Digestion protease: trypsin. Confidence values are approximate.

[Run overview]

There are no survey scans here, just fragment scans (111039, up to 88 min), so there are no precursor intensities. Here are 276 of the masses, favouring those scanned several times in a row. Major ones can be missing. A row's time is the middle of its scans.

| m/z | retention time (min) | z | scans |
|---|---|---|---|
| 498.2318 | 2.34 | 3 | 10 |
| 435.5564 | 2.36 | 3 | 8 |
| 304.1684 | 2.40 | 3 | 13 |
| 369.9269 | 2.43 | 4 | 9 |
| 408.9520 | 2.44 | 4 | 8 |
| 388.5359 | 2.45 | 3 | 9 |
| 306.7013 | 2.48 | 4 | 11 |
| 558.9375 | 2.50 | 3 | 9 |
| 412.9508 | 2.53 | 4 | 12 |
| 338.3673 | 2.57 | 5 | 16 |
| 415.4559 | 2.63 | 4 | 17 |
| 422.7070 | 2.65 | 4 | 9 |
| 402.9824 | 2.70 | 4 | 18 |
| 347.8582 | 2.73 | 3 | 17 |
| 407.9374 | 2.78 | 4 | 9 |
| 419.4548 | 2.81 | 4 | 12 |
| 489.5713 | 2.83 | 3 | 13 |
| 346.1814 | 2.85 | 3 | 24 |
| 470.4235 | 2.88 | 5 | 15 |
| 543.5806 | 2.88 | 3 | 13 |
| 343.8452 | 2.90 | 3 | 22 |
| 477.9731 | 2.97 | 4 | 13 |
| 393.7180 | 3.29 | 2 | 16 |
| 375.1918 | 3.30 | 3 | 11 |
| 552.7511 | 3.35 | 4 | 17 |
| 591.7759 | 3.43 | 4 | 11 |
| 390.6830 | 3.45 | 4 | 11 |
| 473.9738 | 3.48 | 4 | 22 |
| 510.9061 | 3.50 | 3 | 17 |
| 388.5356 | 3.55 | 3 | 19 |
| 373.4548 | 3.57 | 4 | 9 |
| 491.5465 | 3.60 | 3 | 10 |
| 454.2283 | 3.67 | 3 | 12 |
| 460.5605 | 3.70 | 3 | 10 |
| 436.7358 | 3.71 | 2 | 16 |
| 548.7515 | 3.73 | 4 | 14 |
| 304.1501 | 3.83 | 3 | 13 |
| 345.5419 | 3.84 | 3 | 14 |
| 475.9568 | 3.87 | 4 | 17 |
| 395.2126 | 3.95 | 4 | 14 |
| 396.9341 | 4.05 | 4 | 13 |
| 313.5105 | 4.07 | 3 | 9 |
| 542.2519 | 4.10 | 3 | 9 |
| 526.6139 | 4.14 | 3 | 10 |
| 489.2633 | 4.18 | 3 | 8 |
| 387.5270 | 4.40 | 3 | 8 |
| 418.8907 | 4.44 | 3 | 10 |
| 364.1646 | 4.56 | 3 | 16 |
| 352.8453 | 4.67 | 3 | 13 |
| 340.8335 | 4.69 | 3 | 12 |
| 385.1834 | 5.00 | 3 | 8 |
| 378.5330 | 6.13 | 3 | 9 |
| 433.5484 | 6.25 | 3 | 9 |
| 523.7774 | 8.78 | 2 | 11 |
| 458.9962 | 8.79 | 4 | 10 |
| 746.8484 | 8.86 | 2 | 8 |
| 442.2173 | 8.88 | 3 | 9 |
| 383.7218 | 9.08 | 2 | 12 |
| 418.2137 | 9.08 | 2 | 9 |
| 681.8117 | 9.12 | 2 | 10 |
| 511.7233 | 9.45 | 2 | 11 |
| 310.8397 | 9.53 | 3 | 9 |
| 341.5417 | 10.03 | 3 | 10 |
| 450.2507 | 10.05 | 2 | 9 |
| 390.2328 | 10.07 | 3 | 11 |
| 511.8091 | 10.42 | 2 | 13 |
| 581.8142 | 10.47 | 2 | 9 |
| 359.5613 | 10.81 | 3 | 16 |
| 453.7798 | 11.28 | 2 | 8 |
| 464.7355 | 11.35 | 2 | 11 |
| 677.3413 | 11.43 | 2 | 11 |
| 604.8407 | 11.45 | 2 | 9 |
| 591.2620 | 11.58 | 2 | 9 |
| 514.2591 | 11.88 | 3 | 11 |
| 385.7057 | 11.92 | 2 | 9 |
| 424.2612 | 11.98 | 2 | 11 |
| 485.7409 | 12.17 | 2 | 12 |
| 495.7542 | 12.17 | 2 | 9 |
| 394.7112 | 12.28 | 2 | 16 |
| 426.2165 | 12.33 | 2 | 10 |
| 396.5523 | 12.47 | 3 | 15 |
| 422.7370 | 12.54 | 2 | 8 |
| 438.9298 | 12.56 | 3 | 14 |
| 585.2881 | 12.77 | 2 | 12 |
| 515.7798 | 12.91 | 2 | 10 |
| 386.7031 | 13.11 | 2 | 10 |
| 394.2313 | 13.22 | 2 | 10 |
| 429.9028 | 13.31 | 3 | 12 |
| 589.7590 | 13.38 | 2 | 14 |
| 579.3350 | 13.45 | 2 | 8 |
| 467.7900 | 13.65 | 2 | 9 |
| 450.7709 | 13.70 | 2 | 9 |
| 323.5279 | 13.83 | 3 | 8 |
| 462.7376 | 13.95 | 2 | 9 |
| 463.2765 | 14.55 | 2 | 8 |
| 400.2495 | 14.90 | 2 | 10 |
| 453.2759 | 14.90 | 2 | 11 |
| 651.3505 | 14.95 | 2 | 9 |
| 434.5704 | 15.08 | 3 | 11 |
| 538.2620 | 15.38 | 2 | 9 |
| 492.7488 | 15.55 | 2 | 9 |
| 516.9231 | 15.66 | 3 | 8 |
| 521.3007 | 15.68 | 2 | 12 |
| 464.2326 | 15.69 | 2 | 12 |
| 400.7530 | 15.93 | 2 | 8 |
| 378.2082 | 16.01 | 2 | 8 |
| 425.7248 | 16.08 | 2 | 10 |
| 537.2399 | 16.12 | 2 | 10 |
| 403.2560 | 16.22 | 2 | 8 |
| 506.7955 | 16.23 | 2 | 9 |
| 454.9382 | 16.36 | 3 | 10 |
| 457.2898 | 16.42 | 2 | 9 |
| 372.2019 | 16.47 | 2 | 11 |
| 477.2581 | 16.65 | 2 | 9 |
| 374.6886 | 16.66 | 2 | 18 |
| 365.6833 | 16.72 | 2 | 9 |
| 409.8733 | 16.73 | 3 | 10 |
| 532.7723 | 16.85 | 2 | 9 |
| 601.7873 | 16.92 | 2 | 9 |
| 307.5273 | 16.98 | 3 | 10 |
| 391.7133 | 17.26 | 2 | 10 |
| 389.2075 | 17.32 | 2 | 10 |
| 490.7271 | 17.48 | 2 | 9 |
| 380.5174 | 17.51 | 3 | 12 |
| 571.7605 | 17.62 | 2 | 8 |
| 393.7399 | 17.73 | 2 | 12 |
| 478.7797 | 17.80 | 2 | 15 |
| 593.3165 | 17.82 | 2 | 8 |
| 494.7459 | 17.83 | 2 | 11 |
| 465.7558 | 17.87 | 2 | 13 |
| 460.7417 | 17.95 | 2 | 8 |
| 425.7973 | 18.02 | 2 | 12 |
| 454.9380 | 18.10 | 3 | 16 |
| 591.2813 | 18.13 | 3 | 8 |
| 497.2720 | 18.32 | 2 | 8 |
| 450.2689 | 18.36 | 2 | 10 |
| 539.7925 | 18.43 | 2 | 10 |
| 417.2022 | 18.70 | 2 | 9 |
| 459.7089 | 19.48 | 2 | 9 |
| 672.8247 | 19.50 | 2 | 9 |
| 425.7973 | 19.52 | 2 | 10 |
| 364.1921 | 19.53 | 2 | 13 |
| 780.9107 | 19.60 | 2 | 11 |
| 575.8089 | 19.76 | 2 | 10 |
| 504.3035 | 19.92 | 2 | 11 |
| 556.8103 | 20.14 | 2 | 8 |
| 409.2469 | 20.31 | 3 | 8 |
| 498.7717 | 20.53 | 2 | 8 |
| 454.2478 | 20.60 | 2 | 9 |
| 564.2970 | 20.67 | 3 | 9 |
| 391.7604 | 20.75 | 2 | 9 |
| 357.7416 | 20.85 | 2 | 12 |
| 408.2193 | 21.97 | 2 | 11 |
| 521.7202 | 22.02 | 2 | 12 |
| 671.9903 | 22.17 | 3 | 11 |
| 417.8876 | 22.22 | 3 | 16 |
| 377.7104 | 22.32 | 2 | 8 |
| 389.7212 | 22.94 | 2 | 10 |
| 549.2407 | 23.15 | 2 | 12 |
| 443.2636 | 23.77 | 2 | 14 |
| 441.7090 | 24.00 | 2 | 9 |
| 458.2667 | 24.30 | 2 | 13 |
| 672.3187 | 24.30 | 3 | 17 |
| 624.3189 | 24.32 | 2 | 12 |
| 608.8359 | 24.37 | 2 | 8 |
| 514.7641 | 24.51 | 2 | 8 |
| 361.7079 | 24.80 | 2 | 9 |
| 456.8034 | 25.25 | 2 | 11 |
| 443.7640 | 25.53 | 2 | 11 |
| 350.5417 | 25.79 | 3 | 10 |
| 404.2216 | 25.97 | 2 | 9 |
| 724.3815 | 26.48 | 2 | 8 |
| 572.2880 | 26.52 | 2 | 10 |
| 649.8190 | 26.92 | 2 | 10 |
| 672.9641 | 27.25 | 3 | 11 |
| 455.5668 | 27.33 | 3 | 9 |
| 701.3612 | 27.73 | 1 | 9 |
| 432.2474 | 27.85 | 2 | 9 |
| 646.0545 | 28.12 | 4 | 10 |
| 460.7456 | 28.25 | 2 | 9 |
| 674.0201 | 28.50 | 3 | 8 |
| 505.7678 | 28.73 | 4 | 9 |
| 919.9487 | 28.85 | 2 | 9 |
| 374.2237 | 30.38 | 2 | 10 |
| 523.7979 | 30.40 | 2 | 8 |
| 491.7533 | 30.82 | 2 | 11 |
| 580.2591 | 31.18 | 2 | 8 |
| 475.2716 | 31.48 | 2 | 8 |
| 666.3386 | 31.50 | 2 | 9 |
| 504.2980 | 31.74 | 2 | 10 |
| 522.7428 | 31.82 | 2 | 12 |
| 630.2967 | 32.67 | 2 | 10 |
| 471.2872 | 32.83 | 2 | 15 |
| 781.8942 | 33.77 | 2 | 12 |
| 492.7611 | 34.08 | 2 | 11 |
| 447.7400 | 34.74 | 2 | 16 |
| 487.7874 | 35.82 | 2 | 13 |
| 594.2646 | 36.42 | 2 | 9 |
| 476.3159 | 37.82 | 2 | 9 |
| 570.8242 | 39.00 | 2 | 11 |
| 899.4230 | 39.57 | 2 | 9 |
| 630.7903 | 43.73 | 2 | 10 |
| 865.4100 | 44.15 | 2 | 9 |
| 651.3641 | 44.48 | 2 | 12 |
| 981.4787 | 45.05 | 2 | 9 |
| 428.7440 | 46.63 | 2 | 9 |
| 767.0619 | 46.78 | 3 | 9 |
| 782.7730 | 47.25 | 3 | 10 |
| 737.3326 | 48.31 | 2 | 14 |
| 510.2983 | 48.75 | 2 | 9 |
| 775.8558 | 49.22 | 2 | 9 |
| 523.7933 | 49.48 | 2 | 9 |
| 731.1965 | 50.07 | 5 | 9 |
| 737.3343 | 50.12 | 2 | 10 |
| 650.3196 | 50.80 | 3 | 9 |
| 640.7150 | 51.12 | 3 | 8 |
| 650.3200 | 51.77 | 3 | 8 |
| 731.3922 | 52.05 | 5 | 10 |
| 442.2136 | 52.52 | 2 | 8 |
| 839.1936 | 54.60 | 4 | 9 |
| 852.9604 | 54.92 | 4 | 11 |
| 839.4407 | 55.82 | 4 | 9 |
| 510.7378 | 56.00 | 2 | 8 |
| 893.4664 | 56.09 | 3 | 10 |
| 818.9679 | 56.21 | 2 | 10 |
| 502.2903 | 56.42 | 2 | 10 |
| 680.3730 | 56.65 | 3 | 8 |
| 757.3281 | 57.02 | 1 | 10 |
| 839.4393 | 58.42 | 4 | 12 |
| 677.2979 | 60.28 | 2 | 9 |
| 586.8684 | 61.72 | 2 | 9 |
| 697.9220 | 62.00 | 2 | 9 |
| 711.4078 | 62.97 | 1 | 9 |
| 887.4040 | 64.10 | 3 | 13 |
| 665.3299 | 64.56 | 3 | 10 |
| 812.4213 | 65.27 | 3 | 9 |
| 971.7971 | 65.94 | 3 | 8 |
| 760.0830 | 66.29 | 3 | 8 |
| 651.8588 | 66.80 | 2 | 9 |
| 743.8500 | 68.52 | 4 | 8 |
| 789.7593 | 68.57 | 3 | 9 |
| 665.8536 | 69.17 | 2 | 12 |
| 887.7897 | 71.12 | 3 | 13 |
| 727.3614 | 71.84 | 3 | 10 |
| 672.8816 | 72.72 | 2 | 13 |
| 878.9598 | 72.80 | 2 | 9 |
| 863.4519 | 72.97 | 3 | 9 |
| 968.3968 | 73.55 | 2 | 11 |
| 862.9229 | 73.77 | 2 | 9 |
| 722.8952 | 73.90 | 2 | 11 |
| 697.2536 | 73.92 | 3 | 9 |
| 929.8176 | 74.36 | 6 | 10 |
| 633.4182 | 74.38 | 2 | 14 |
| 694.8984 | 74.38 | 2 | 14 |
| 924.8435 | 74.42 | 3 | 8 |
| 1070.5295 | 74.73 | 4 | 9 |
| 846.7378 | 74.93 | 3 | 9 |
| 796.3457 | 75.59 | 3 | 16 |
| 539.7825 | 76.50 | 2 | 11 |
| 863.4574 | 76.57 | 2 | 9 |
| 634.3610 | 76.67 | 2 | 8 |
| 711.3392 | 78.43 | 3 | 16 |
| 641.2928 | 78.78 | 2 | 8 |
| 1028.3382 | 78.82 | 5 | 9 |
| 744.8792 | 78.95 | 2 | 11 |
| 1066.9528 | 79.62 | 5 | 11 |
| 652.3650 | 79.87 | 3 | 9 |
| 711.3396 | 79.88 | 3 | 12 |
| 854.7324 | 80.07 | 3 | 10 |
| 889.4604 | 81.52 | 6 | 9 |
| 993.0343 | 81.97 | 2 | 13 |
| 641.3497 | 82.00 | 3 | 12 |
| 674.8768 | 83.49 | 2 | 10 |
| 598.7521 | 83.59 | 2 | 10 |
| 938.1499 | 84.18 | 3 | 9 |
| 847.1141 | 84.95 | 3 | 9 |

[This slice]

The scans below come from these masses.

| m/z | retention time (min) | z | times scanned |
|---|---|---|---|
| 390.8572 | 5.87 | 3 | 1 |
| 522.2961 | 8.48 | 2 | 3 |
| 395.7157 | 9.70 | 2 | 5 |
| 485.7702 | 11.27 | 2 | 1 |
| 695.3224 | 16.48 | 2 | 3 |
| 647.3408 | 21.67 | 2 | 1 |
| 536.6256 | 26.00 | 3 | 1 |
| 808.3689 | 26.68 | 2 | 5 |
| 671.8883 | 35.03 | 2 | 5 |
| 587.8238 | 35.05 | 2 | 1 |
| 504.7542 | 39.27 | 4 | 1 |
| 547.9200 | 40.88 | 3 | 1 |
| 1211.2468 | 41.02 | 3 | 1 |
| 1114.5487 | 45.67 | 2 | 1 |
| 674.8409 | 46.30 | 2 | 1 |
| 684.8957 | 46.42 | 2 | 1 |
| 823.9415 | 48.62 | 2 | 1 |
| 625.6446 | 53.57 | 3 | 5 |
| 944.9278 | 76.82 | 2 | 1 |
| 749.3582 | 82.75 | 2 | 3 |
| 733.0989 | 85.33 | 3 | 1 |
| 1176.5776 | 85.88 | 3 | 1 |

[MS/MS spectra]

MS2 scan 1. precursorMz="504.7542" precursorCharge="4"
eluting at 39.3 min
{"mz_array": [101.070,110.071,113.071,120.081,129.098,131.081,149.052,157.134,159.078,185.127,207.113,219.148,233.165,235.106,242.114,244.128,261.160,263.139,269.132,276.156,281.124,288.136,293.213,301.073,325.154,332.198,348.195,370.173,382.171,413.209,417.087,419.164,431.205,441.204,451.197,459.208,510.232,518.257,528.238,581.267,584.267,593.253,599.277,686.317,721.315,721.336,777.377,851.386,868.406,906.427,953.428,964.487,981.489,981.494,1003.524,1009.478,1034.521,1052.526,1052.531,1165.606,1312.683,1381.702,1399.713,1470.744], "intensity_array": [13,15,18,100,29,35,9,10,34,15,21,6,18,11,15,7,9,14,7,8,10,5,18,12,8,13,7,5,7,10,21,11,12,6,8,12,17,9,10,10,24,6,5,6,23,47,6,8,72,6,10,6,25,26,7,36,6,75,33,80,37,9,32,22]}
Labelled peaks: 120.081 imm. F, 1165.606 y10, 1052.526 y9, 868.406 y7, 721.336 y6, 1312.683 y11, 131.081 a2, 159.078 b2, 1399.713 y12, 981.489 y8, 1470.744 y13, 207.113 y3²⁺, 233.165 int(FL-CO), 510.232 y4-NH3, 110.071 imm. H, 185.127 int(LA), 242.114 b3-H2O, 101.070 imm. Q, 332.198 int(FLA), 235.106 int(SF), 413.209 y3, 157.134 int(LA-CO), 528.238 b6-H2O, 261.160 int(FL), 1381.702 y12-H2O, 518.257 y9-NH3²⁺, 276.156 y2, 851.386 b9, 686.317 b8-H2O, 964.487 b10, 1034.521 y9-H2O, 599.277 b7-H2O
Assignment: GTTGTQASFLALFHGNHEK [high]

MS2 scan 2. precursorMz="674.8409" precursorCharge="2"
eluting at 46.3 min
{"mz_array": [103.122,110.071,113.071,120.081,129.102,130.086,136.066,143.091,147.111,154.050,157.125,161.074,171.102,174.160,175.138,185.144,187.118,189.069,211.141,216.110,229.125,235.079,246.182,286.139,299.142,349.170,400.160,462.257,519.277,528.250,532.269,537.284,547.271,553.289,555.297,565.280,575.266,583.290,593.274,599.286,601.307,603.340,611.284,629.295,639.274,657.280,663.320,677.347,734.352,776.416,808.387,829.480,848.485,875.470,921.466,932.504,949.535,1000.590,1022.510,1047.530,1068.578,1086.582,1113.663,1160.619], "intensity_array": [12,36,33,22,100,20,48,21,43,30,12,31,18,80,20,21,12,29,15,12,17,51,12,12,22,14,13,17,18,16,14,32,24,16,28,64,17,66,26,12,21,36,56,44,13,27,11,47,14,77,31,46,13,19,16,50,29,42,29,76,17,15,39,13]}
Labelled peaks: 129.102 y1-H2O, 776.416 y7, 1047.530 y10, 932.504 y9, 677.347 y6, 147.111 y1, 161.074 a2, 189.069 b2, 130.086 y1-NH3, 875.470 y8, 462.257 y4, 349.170 y3, 1160.619 y11, 286.139 int(IDG)
Assignment: GMIDGVVSQLDSK [high]

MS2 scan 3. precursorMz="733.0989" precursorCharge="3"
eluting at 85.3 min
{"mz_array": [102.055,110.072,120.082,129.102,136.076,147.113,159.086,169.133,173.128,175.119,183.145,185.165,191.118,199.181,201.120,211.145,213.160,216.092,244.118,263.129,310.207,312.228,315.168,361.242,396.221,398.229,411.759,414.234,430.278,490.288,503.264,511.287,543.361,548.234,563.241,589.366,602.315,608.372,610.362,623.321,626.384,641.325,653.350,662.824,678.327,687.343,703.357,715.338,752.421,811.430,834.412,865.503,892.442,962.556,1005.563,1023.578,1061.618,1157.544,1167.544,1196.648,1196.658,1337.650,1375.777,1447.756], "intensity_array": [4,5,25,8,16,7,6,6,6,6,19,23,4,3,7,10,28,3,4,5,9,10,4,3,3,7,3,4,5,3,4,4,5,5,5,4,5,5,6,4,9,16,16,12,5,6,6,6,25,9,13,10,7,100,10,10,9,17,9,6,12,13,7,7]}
Labelled peaks: 962.556 y8, 213.160 b2, 752.421 y6, 185.165 a2, 653.350 y5, 136.076 imm. Y, 1005.563 b10-H2O, 1023.578 b10, 312.228 b3, 865.503 y7, 211.145 int(PI), 1061.618 y9, 626.384 b6, 129.102 y1-H2O, 147.113 y1, 1375.777 y12, 608.372 b6-H2O, 602.315 int(PIVYE), 414.234 int(VISN), 102.055 imm. E, 315.168 int(ISN), 511.287 int(PVNSL), 490.288 y4, 361.242 y3
Assignment: VLVISNPVNSLVPIVYETLK [high]

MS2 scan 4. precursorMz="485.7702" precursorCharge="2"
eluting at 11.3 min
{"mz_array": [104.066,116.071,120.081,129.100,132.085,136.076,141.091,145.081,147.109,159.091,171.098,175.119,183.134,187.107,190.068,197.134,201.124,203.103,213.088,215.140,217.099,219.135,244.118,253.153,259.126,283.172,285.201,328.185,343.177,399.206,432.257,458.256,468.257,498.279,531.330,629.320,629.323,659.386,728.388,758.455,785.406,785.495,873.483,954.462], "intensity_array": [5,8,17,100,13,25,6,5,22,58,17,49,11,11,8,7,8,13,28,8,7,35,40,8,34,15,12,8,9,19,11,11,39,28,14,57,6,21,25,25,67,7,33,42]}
Labelled peaks: 175.119 y1, 873.483 y8, 213.088 b2, 758.455 y7, 659.386 y6, 531.330 y5, 432.257 y4
Assignment: PDVQVSGIR [high]

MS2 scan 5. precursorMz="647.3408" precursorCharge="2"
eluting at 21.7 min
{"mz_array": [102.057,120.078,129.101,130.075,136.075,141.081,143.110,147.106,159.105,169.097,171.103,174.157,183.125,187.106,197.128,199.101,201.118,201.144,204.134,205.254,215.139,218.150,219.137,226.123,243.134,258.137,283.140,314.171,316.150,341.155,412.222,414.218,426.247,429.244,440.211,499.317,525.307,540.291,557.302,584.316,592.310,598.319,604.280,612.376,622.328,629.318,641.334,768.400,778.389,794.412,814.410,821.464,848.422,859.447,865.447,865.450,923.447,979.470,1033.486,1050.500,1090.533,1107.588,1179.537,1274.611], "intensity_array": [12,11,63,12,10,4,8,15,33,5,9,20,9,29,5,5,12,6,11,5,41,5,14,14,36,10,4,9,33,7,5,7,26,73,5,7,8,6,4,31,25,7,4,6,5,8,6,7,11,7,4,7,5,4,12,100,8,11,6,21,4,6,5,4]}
Labelled peaks: 865.450 y8, 316.150 b3, 187.106 b2, 426.247 y4, 525.307 y5, 768.400 y7, 1107.588 y10, 440.211 int(PNEV), 848.422 y8-NH3, 622.328 b6-H2O, 169.097 b2-H2O, 1090.533 y10-NH3
Assignment: SVEIPNEVPPGR [high]
Apparently also in the isolation window: LEANSWYPQGK, 2+, precursor 646.82. Ions: 204.134 y2, 243.134 b2, 314.171 b3, 429.244 y4, 592.310 y5, 778.389 y6, 1050.500 y9, 1179.537 y10

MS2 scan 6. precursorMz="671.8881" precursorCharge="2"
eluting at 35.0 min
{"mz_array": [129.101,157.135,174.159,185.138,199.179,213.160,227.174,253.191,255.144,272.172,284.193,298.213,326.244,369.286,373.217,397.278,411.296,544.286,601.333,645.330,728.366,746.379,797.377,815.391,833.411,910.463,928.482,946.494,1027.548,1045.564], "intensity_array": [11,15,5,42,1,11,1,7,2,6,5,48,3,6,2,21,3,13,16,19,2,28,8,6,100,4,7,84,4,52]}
Labelled peaks: 833.411 y8, 946.494 y9, 1045.564 y10, 298.213 b3, 746.379 y7, 397.278 b4, 645.330 y6, 157.135 a2, 544.286 y5, 213.160 int(IV), 928.482 y9-H2O, 272.172 y2, 369.286 a4, 815.391 y8-H2O, 1027.548 y10-H2O, 326.244 int(LIV), 373.217 y3, 255.144 y2-NH3, 728.366 y7-H2O, 227.174 int(LI), 199.179 int(LI-CO)
Assignment: ALIVLSTTGNTPR [high]

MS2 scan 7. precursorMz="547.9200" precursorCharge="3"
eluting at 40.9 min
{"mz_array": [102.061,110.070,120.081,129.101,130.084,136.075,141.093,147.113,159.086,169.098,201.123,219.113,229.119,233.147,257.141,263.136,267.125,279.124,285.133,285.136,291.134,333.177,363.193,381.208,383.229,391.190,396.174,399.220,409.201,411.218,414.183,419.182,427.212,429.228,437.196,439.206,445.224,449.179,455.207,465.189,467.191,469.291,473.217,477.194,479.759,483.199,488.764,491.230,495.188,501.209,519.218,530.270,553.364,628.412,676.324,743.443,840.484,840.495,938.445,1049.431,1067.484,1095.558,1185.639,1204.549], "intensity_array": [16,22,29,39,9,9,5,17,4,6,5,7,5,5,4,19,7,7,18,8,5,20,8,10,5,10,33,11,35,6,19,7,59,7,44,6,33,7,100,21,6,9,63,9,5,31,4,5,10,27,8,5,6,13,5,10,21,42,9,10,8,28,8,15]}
Labelled peaks: 129.101 y1-H2O, 120.081 imm. F, 110.070 imm. H, 333.177 y3, 263.136 a2, 147.113 y1, 1204.549 y10, 1049.431 b8, 130.084 y1-NH3, 136.075 imm. Y, 938.445 y8, 1067.484 y9, 429.228 y4-NH3, 279.124 b4-H2O²⁺, 291.134 b2
Assignment: [Delta:H(2)C(2)]-TYFHETDEFIADK [low]

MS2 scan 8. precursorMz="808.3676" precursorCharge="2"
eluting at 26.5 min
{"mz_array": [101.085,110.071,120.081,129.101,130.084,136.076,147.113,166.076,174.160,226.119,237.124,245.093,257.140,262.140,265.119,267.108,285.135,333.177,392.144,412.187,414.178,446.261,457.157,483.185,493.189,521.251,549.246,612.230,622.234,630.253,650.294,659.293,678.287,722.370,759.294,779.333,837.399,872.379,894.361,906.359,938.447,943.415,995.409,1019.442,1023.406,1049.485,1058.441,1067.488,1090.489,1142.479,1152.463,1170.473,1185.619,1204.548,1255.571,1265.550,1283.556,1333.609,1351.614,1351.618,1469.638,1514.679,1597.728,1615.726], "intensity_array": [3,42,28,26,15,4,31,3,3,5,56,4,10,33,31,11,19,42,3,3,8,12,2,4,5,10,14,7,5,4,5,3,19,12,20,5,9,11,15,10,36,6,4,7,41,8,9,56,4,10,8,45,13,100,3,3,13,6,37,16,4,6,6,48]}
Labelled peaks: 1204.548 y10, 237.124 a2, 1067.488 y9, 1615.726 prec, 1170.473 b9, 110.071 imm. H, 333.177 y3, 1023.406 b8, 938.447 y8, 262.140 y2, 147.113 y1, 265.119 b2, 120.081 imm. F, 129.101 y1-H2O, 285.135 int(FH), 678.287 b5, 1351.618 y11, 894.361 b7, 549.246 b4, 1283.556 b10, 722.370 y6, 446.261 y4, 267.108 int(HE), 1142.479 a9, 521.251 a4, 257.140 int(FH-CO), 837.399 y7, 414.178 int(FHE), 1152.463 b9-H2O, 1049.485 y9-H2O, 1514.679 y12, 1333.609 y11-H2O, 779.333 b6, 650.294 a5, 493.189 int(TDEF), 995.409 a8, 136.076 imm. Y, 483.185 int(HETD), 1265.550 b10-H2O, 392.144 int(DEF), 412.187 b3, 1255.571 a10
Assignment: TYFHETDEFIADK [high]

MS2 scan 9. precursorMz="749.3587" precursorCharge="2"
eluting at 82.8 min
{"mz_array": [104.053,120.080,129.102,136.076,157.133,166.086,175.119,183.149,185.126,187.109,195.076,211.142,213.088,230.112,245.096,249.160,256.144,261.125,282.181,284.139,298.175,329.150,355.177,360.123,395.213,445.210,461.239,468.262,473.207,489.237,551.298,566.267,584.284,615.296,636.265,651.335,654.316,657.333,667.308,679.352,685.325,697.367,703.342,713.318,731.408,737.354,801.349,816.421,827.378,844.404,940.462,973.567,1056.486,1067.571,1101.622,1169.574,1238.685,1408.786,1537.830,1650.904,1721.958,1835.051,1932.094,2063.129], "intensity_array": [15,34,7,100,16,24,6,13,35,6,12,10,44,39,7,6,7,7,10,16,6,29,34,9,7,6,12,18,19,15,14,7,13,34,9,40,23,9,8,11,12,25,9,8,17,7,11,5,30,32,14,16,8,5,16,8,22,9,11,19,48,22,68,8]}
Labelled peaks: 136.076 imm. Y, 213.088 b2-NH3, 230.112 b2, 120.080 imm. F, 615.296 int(PWAIM[Oxidation]), 355.177 int(PWA), 844.404 b7, 827.378 b7-NH3, 329.150 y2, 697.367 b6, 166.086 y1, 654.316 y5, 473.207 int(IM[Oxidation]PD), 468.262 int(PWAI), 104.053 imm. M, 489.237 int(PDLY), 584.284 b5, 801.349 y6, 679.352 b6-H2O, 360.123 int(M[Oxidation]PD), 1169.574 b10, 1056.486 b9, 737.354 y6-CH4SO, 566.267 b5-H2O
Assignment: TQPWAIM[Oxidation]PDLYF [high]

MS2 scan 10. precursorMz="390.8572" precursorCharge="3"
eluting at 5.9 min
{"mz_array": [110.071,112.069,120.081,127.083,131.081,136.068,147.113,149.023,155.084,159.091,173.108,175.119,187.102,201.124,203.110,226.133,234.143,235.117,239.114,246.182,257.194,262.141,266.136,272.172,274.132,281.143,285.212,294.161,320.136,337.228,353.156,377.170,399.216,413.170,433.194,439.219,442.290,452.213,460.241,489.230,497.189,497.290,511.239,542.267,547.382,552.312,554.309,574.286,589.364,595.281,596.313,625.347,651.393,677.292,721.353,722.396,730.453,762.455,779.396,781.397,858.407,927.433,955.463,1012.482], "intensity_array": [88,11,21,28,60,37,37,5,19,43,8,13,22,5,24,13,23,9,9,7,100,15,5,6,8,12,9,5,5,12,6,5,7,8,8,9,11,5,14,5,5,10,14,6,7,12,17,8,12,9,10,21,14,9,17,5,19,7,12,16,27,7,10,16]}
Labelled peaks: 110.071 imm. H, 131.081 a2, 147.113 y1, 858.407 y7, 234.143 y2, 120.081 imm. F, 721.353 y6, 1012.482 y9, 460.241 y4, 955.463 y8, 574.286 y5, 542.267 y10²⁺
Assignment: SAGPHFNPESK [high]

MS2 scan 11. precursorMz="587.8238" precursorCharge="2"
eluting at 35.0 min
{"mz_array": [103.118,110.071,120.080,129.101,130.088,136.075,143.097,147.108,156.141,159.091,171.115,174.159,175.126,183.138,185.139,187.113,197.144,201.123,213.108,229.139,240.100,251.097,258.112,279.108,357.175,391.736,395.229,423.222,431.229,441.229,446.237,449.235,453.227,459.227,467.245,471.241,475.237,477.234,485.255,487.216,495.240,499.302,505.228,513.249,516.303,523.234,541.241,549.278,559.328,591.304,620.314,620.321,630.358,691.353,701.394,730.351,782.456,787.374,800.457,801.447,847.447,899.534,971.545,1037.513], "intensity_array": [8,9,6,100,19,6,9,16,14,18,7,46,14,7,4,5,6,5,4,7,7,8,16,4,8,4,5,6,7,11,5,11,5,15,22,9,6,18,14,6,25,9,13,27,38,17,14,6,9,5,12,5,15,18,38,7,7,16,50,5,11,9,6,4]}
Labelled peaks: 800.457 y8, 701.394 y7, 258.112 b3-H2O, 630.358 y6, 899.534 y9, 559.328 y5, 357.175 b4-H2O, 782.456 y8-H2O, 446.237 y4
Assignment: SSTVVAALEAAR [high]

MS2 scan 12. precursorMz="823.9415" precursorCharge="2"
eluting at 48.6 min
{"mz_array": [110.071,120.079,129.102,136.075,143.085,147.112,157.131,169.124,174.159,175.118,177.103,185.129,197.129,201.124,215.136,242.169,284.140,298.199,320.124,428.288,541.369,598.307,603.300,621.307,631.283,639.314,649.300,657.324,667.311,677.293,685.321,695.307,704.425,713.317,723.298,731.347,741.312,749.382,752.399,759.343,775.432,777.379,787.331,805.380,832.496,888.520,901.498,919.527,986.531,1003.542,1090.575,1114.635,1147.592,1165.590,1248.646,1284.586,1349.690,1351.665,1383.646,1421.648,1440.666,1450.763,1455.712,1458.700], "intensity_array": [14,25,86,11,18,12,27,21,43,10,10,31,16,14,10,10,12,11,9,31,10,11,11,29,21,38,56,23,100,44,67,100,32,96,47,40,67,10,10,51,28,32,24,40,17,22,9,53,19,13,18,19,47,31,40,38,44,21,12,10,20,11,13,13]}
Labelled peaks: 1147.592 y10-H2O, 1165.590 y10, 1351.665 y12, 197.129 b2, 1455.712 b14-NH3, 1450.763 y13, 136.075 imm. Y, 175.118 y1
Assignment: VPVSVSYEQLAEAVR [fairly high]

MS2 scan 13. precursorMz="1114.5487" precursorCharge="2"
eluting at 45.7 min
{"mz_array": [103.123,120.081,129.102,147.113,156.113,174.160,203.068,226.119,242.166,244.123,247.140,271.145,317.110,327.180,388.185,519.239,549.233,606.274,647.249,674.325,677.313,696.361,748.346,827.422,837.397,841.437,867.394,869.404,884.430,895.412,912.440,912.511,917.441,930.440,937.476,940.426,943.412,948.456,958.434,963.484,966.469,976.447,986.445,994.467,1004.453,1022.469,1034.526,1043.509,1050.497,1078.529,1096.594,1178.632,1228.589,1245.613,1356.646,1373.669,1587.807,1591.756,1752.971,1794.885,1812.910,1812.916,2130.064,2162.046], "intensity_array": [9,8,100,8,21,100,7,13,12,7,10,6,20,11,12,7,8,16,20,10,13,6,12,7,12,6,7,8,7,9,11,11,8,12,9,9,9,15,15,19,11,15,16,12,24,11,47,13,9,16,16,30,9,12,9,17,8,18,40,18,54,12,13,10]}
Labelled peaks: 129.102 y1-H2O, 1812.910 y16, 1004.453 y9, 317.110 b3, 1794.885 y16-H2O, 1373.669 y12, 606.274 y5, 986.445 y9-H2O, 677.313 y6, 748.346 y7, 837.397 b8-H2O, 1245.613 y11, 966.469 b9-NH3, 1356.646 y12-NH3, 1228.589 y11-NH3, 1587.807 y14, 147.113 y1, 203.068 b2, 519.239 y4
Assignment: SDNVPQTLQQLQQAASNEEK [high]

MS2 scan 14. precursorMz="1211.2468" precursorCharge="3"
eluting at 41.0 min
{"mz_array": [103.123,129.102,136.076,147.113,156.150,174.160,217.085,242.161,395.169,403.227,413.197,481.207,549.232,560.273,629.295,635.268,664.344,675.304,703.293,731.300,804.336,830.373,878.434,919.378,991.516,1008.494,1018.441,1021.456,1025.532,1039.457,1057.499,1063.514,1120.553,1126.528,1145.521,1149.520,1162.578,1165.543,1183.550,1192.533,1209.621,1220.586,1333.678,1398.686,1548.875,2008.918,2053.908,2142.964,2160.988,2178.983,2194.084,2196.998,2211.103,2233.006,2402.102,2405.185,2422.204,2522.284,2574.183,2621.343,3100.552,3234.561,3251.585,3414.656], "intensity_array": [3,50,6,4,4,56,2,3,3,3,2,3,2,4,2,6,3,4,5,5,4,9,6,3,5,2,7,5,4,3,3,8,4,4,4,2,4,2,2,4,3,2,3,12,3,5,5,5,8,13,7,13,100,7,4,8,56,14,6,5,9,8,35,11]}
Labelled peaks: 129.102 y1-H2O, 2522.284 y23, 1398.686 y12, 3234.561 y30-H2O, 2405.185 y22-H2O, 1063.514 y19²⁺, 1018.441 y8, 136.076 imm. Y, 2621.343 y24, 560.273 y4, 804.336 y6, 675.304 y5, 147.113 y1, 1145.521 b11-CH4SO, 919.378 y7, 217.085 b2
Assignment: TDYPGSENM[Oxidation]VVPTVVQGNSNKPIAVVDEDSYYK [fairly high]

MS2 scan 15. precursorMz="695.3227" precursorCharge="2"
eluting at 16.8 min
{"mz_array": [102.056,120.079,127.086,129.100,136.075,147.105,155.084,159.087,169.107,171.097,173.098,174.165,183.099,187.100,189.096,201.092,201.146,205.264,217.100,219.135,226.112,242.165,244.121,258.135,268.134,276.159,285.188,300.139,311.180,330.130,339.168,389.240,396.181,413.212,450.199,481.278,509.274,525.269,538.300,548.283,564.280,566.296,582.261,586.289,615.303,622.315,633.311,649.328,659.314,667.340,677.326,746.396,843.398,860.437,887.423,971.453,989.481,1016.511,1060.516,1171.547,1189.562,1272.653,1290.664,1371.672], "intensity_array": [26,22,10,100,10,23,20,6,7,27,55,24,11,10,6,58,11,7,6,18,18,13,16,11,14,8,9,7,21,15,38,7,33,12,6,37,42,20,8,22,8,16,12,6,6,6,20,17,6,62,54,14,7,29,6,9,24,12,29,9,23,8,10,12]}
Labelled peaks: 860.437 y7, 1060.516 y9, 102.056 imm. E, 989.481 y8, 1189.562 y10, 633.311 y5, 330.130 b3, 746.396 y6, 1171.547 y10-H2O, 276.159 y2, 389.240 y3, 615.303 y5-H2O
Assignment: AEEAENLEDIEK [high]

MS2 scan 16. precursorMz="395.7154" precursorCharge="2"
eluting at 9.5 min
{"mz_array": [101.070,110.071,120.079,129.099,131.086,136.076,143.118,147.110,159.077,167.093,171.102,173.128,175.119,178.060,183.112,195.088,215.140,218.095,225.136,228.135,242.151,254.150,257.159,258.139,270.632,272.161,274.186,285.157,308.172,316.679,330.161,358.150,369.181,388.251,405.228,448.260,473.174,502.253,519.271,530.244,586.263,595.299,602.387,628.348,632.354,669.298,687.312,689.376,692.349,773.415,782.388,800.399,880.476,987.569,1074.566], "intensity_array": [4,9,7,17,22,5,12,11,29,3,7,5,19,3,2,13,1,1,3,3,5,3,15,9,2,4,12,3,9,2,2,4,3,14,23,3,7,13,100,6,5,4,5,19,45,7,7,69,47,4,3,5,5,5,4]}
Labelled peaks: 519.271 y4, 689.376 y6, 632.354 y5, 159.077 b2, 405.228 y3, 175.119 y1, 257.159 y2-NH3, 274.186 y2, 308.172 y5-NH3²⁺, 272.161 b3, 228.135 int(LN), 285.157 int(GLN), 254.150 b3-H2O, 369.181 b4-NH3, 316.679 y5²⁺
Assignment: TGLNMVR [high]
Apparently also in the isolation window: LGHYDTLIQK, 3+, precursor 396.55. Ions: 586.263 b5, 602.387 y5, 687.312 b6, 800.399 b7, 880.476 y7

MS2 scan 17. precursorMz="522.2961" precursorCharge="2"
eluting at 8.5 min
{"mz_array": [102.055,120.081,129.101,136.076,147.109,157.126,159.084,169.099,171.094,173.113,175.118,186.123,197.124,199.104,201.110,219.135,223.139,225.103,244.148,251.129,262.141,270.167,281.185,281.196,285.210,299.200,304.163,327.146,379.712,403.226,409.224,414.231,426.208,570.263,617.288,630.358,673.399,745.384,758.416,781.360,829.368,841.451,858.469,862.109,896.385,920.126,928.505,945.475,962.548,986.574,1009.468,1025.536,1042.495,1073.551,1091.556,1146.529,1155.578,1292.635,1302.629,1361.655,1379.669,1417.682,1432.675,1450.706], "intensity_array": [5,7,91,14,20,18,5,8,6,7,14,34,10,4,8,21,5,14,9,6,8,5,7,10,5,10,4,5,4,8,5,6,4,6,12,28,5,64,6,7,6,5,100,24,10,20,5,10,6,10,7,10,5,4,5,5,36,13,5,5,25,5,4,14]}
Labelled peaks: 858.469 y7, 745.384 y6, 186.123 b2, 630.358 y5, 175.118 y1, 986.574 y8, 281.196 b3-H2O, 403.226 y3, 169.099 b2-NH3, 414.231 b4, 841.451 y7-NH3, 102.055 imm. E, 304.163 y2
Assignment: GKLDNLVER [high]

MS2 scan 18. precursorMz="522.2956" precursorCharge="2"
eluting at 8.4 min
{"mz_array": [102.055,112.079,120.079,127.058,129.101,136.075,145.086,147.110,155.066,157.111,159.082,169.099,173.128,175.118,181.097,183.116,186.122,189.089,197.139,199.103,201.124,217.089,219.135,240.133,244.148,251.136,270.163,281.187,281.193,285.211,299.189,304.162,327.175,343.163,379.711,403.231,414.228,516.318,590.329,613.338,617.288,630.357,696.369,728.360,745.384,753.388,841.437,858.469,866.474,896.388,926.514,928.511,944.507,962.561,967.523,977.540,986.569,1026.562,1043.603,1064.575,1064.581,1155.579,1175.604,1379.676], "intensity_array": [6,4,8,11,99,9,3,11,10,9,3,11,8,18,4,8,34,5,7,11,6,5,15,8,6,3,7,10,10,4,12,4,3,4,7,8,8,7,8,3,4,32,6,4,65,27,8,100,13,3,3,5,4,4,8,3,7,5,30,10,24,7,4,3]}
Same precursor as scan 17 and at about the same time. Recurring here: that scan's b4, y1, y2, y3, y5, y6, y7 and y8.
Labelled peaks: 858.469 y7, 745.384 y6, 186.122 b2, 630.357 y5, 175.118 y1, 169.099 b2-NH3, 281.193 b3-H2O, 403.231 y3, 841.437 y7-NH3, 414.228 b4, 986.569 y8, 516.318 y4, 102.055 imm. E, 304.162 y2, 343.163 int(LDN), 728.360 y6-NH3, 613.338 y5-NH3
Assignment: GKLDNLVER [high]
Apparently also in the isolation window: GNISEPTIGYGSNKK, 3+, precursor 522.27. Ions: 696.369 y6, 753.388 y7, 866.474 y8, 967.523 y9, 1064.575 y10

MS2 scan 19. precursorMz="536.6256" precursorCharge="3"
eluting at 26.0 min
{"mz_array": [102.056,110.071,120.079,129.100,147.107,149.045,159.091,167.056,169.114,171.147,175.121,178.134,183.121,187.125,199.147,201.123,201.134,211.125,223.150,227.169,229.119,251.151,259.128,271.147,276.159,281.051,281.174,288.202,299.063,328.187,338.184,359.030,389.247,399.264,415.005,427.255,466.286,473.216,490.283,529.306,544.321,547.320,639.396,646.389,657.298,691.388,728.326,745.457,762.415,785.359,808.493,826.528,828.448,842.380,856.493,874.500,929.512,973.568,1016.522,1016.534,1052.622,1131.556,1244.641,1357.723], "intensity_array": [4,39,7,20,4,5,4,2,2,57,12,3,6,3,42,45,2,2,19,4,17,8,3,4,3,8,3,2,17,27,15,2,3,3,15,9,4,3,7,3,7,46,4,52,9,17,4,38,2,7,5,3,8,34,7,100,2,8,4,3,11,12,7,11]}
Labelled peaks: 110.071 imm. H, 691.388 y5, 175.121 y1, 1131.556 y9, 1357.723 y11, 828.448 y6, 251.151 b2, 120.079 imm. F, 1244.641 y10, 544.321 y4, 1016.522 y8, 762.415 b7-H2O, 288.202 y2
Assignment: HILLDSTHFQQIR [high]
Apparently also in the isolation window: VVEVVGTLTR, 2+, precursor 536.82. Ions: 328.187 b3, 427.255 b4, 547.320 y5, 646.389 y6, 745.457 y7, 874.500 y8, 973.568 y9

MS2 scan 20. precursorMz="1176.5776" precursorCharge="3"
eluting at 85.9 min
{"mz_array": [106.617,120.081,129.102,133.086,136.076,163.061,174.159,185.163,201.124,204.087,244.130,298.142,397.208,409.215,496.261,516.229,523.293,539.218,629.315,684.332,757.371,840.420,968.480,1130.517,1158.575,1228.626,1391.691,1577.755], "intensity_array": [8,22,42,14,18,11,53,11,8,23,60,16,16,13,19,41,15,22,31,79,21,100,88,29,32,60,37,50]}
Labelled peaks: 840.420 y8, 968.480 y9, 684.332 y6, 1228.626 y11, 244.130 int(GVS), 1577.755 b14, 516.229 b5, 1391.691 y12, 629.315 b6, 120.081 imm. F, 757.371 b7, 136.076 imm. Y, 298.142 b3-H2O, 409.215 y3, 201.124 int(TV)
Assignment: DTVAELQSQLDYLTEELGEYFIQGVSTSFSR isolated at M+2 [fairly high]

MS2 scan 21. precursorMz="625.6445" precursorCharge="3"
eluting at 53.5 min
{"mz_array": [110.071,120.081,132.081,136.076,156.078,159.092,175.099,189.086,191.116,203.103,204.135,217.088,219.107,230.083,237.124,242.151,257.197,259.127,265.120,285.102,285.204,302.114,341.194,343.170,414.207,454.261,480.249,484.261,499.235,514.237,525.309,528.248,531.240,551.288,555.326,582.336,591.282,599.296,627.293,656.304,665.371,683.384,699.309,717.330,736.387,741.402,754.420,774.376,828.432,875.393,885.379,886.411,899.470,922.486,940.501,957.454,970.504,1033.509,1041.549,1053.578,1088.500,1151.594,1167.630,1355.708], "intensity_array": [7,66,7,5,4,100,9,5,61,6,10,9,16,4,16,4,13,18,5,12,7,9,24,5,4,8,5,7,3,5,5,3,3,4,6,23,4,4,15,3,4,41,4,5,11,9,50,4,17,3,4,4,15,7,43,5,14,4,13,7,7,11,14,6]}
Labelled peaks: 159.092 imm. W, 120.081 imm. F, 191.116 a2, 754.420 y8, 940.501 y9, 683.384 y7, 341.194 y3, 582.336 y6, 1167.630 y12, 204.135 y2, 302.114 int(WD), 110.071 imm. H, 1053.578 y10, 922.486 y9-H2O, 1355.708 y14, 525.309 y5, 189.086 int(ST), 665.371 y7-H2O, 242.151 int(GAL)
Assignment: AFWDSTGGLWATGALHGK [high]

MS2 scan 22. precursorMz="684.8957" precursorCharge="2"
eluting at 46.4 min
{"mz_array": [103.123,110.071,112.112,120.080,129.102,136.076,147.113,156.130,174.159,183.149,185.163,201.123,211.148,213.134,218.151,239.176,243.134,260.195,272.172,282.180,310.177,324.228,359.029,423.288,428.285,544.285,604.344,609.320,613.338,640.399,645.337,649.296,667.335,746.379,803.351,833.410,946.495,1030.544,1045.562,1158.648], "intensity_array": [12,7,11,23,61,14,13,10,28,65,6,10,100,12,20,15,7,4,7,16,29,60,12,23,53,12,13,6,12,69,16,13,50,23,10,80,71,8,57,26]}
Relative to scan 6, the neutral mass is about 26.02 Da heavier. Recurring here: scan 6's y2, y5, y6, y7, y8, y9 and y10. Moved by the same mass: scan 6's b3 to 324.228.
Labelled peaks: 833.410 y8, 946.495 y9, 183.149 a2, 324.228 b3, 1045.562 y10, 1158.648 y11, 746.379 y7, 645.337 y6, 544.285 y5, 201.123 int(LS), 272.172 y2
Assignment: [Delta:H(2)C(2)]-ALIVLSTTGNTPR [fairly high]

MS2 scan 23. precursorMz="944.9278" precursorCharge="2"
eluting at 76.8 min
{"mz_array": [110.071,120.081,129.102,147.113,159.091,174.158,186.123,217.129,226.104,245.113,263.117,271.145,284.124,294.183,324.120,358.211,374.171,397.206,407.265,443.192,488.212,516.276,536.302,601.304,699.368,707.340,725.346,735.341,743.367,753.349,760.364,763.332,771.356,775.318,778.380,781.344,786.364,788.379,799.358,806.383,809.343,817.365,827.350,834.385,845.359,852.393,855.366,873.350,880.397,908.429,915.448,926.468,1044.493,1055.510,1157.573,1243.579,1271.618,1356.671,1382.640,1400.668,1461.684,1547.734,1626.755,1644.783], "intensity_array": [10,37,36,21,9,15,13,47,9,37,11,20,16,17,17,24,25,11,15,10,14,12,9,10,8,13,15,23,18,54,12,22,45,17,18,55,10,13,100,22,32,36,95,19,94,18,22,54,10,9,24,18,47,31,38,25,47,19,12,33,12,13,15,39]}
Labelled peaks: 827.350 b7-H2O, 845.359 b7, 1271.618 y10, 1044.493 y8, 1644.783 y13, 1157.573 y9, 120.081 imm. F, 129.102 y1-H2O, 1400.668 y11, 374.171 int(PFE), 915.448 y7, 147.113 y1, 324.120 b3-H2O, 294.183 y2, 407.265 y3, 1626.755 y13-H2O, 488.212 int(PFEN), 1547.734 y12, 1382.640 y11-H2O, 880.397 y14²⁺, 536.302 y4, 699.368 y5
Assignment: EDPFENLEDTYELFK [high]

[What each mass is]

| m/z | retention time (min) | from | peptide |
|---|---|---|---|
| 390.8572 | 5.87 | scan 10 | SAGPHFNPESK |
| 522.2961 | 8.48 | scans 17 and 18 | GKLDNLVER |
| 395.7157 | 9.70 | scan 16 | TGLNMVR |
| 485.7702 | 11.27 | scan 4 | PDVQVSGIR |
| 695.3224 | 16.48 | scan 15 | AEEAENLEDIEK |
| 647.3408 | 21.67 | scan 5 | SVEIPNEVPPGR |
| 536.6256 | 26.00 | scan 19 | HILLDSTHFQQIR |
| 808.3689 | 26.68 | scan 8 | TYFHETDEFIADK |
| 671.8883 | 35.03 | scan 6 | ALIVLSTTGNTPR |
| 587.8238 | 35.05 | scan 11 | SSTVVAALEAAR |
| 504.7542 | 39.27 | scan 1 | GTTGTQASFLALFHGNHEK |
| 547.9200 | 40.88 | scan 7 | [Delta:H(2)C(2)]-TYFHETDEFIADK (uncertain) |
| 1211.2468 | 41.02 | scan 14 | TDYPGSENM[Oxidation]VVPTVVQGNSNKPIAVVDEDSYYK |
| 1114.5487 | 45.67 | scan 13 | SDNVPQTLQQLQQAASNEEK |
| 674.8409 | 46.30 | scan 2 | GMIDGVVSQLDSK |
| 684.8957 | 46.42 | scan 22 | [Delta:H(2)C(2)]-ALIVLSTTGNTPR |
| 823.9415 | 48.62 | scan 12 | VPVSVSYEQLAEAVR |
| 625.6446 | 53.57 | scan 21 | AFWDSTGGLWATGALHGK |
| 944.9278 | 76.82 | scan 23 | EDPFENLEDTYELFK |
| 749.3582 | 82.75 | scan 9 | TQPWAIM[Oxidation]PDLYF |
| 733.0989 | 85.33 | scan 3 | VLVISNPVNSLVPIVYETLK |
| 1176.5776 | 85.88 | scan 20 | DTVAELQSQLDYLTEELGEYFIQGVSTSFSR isolated at M+2 |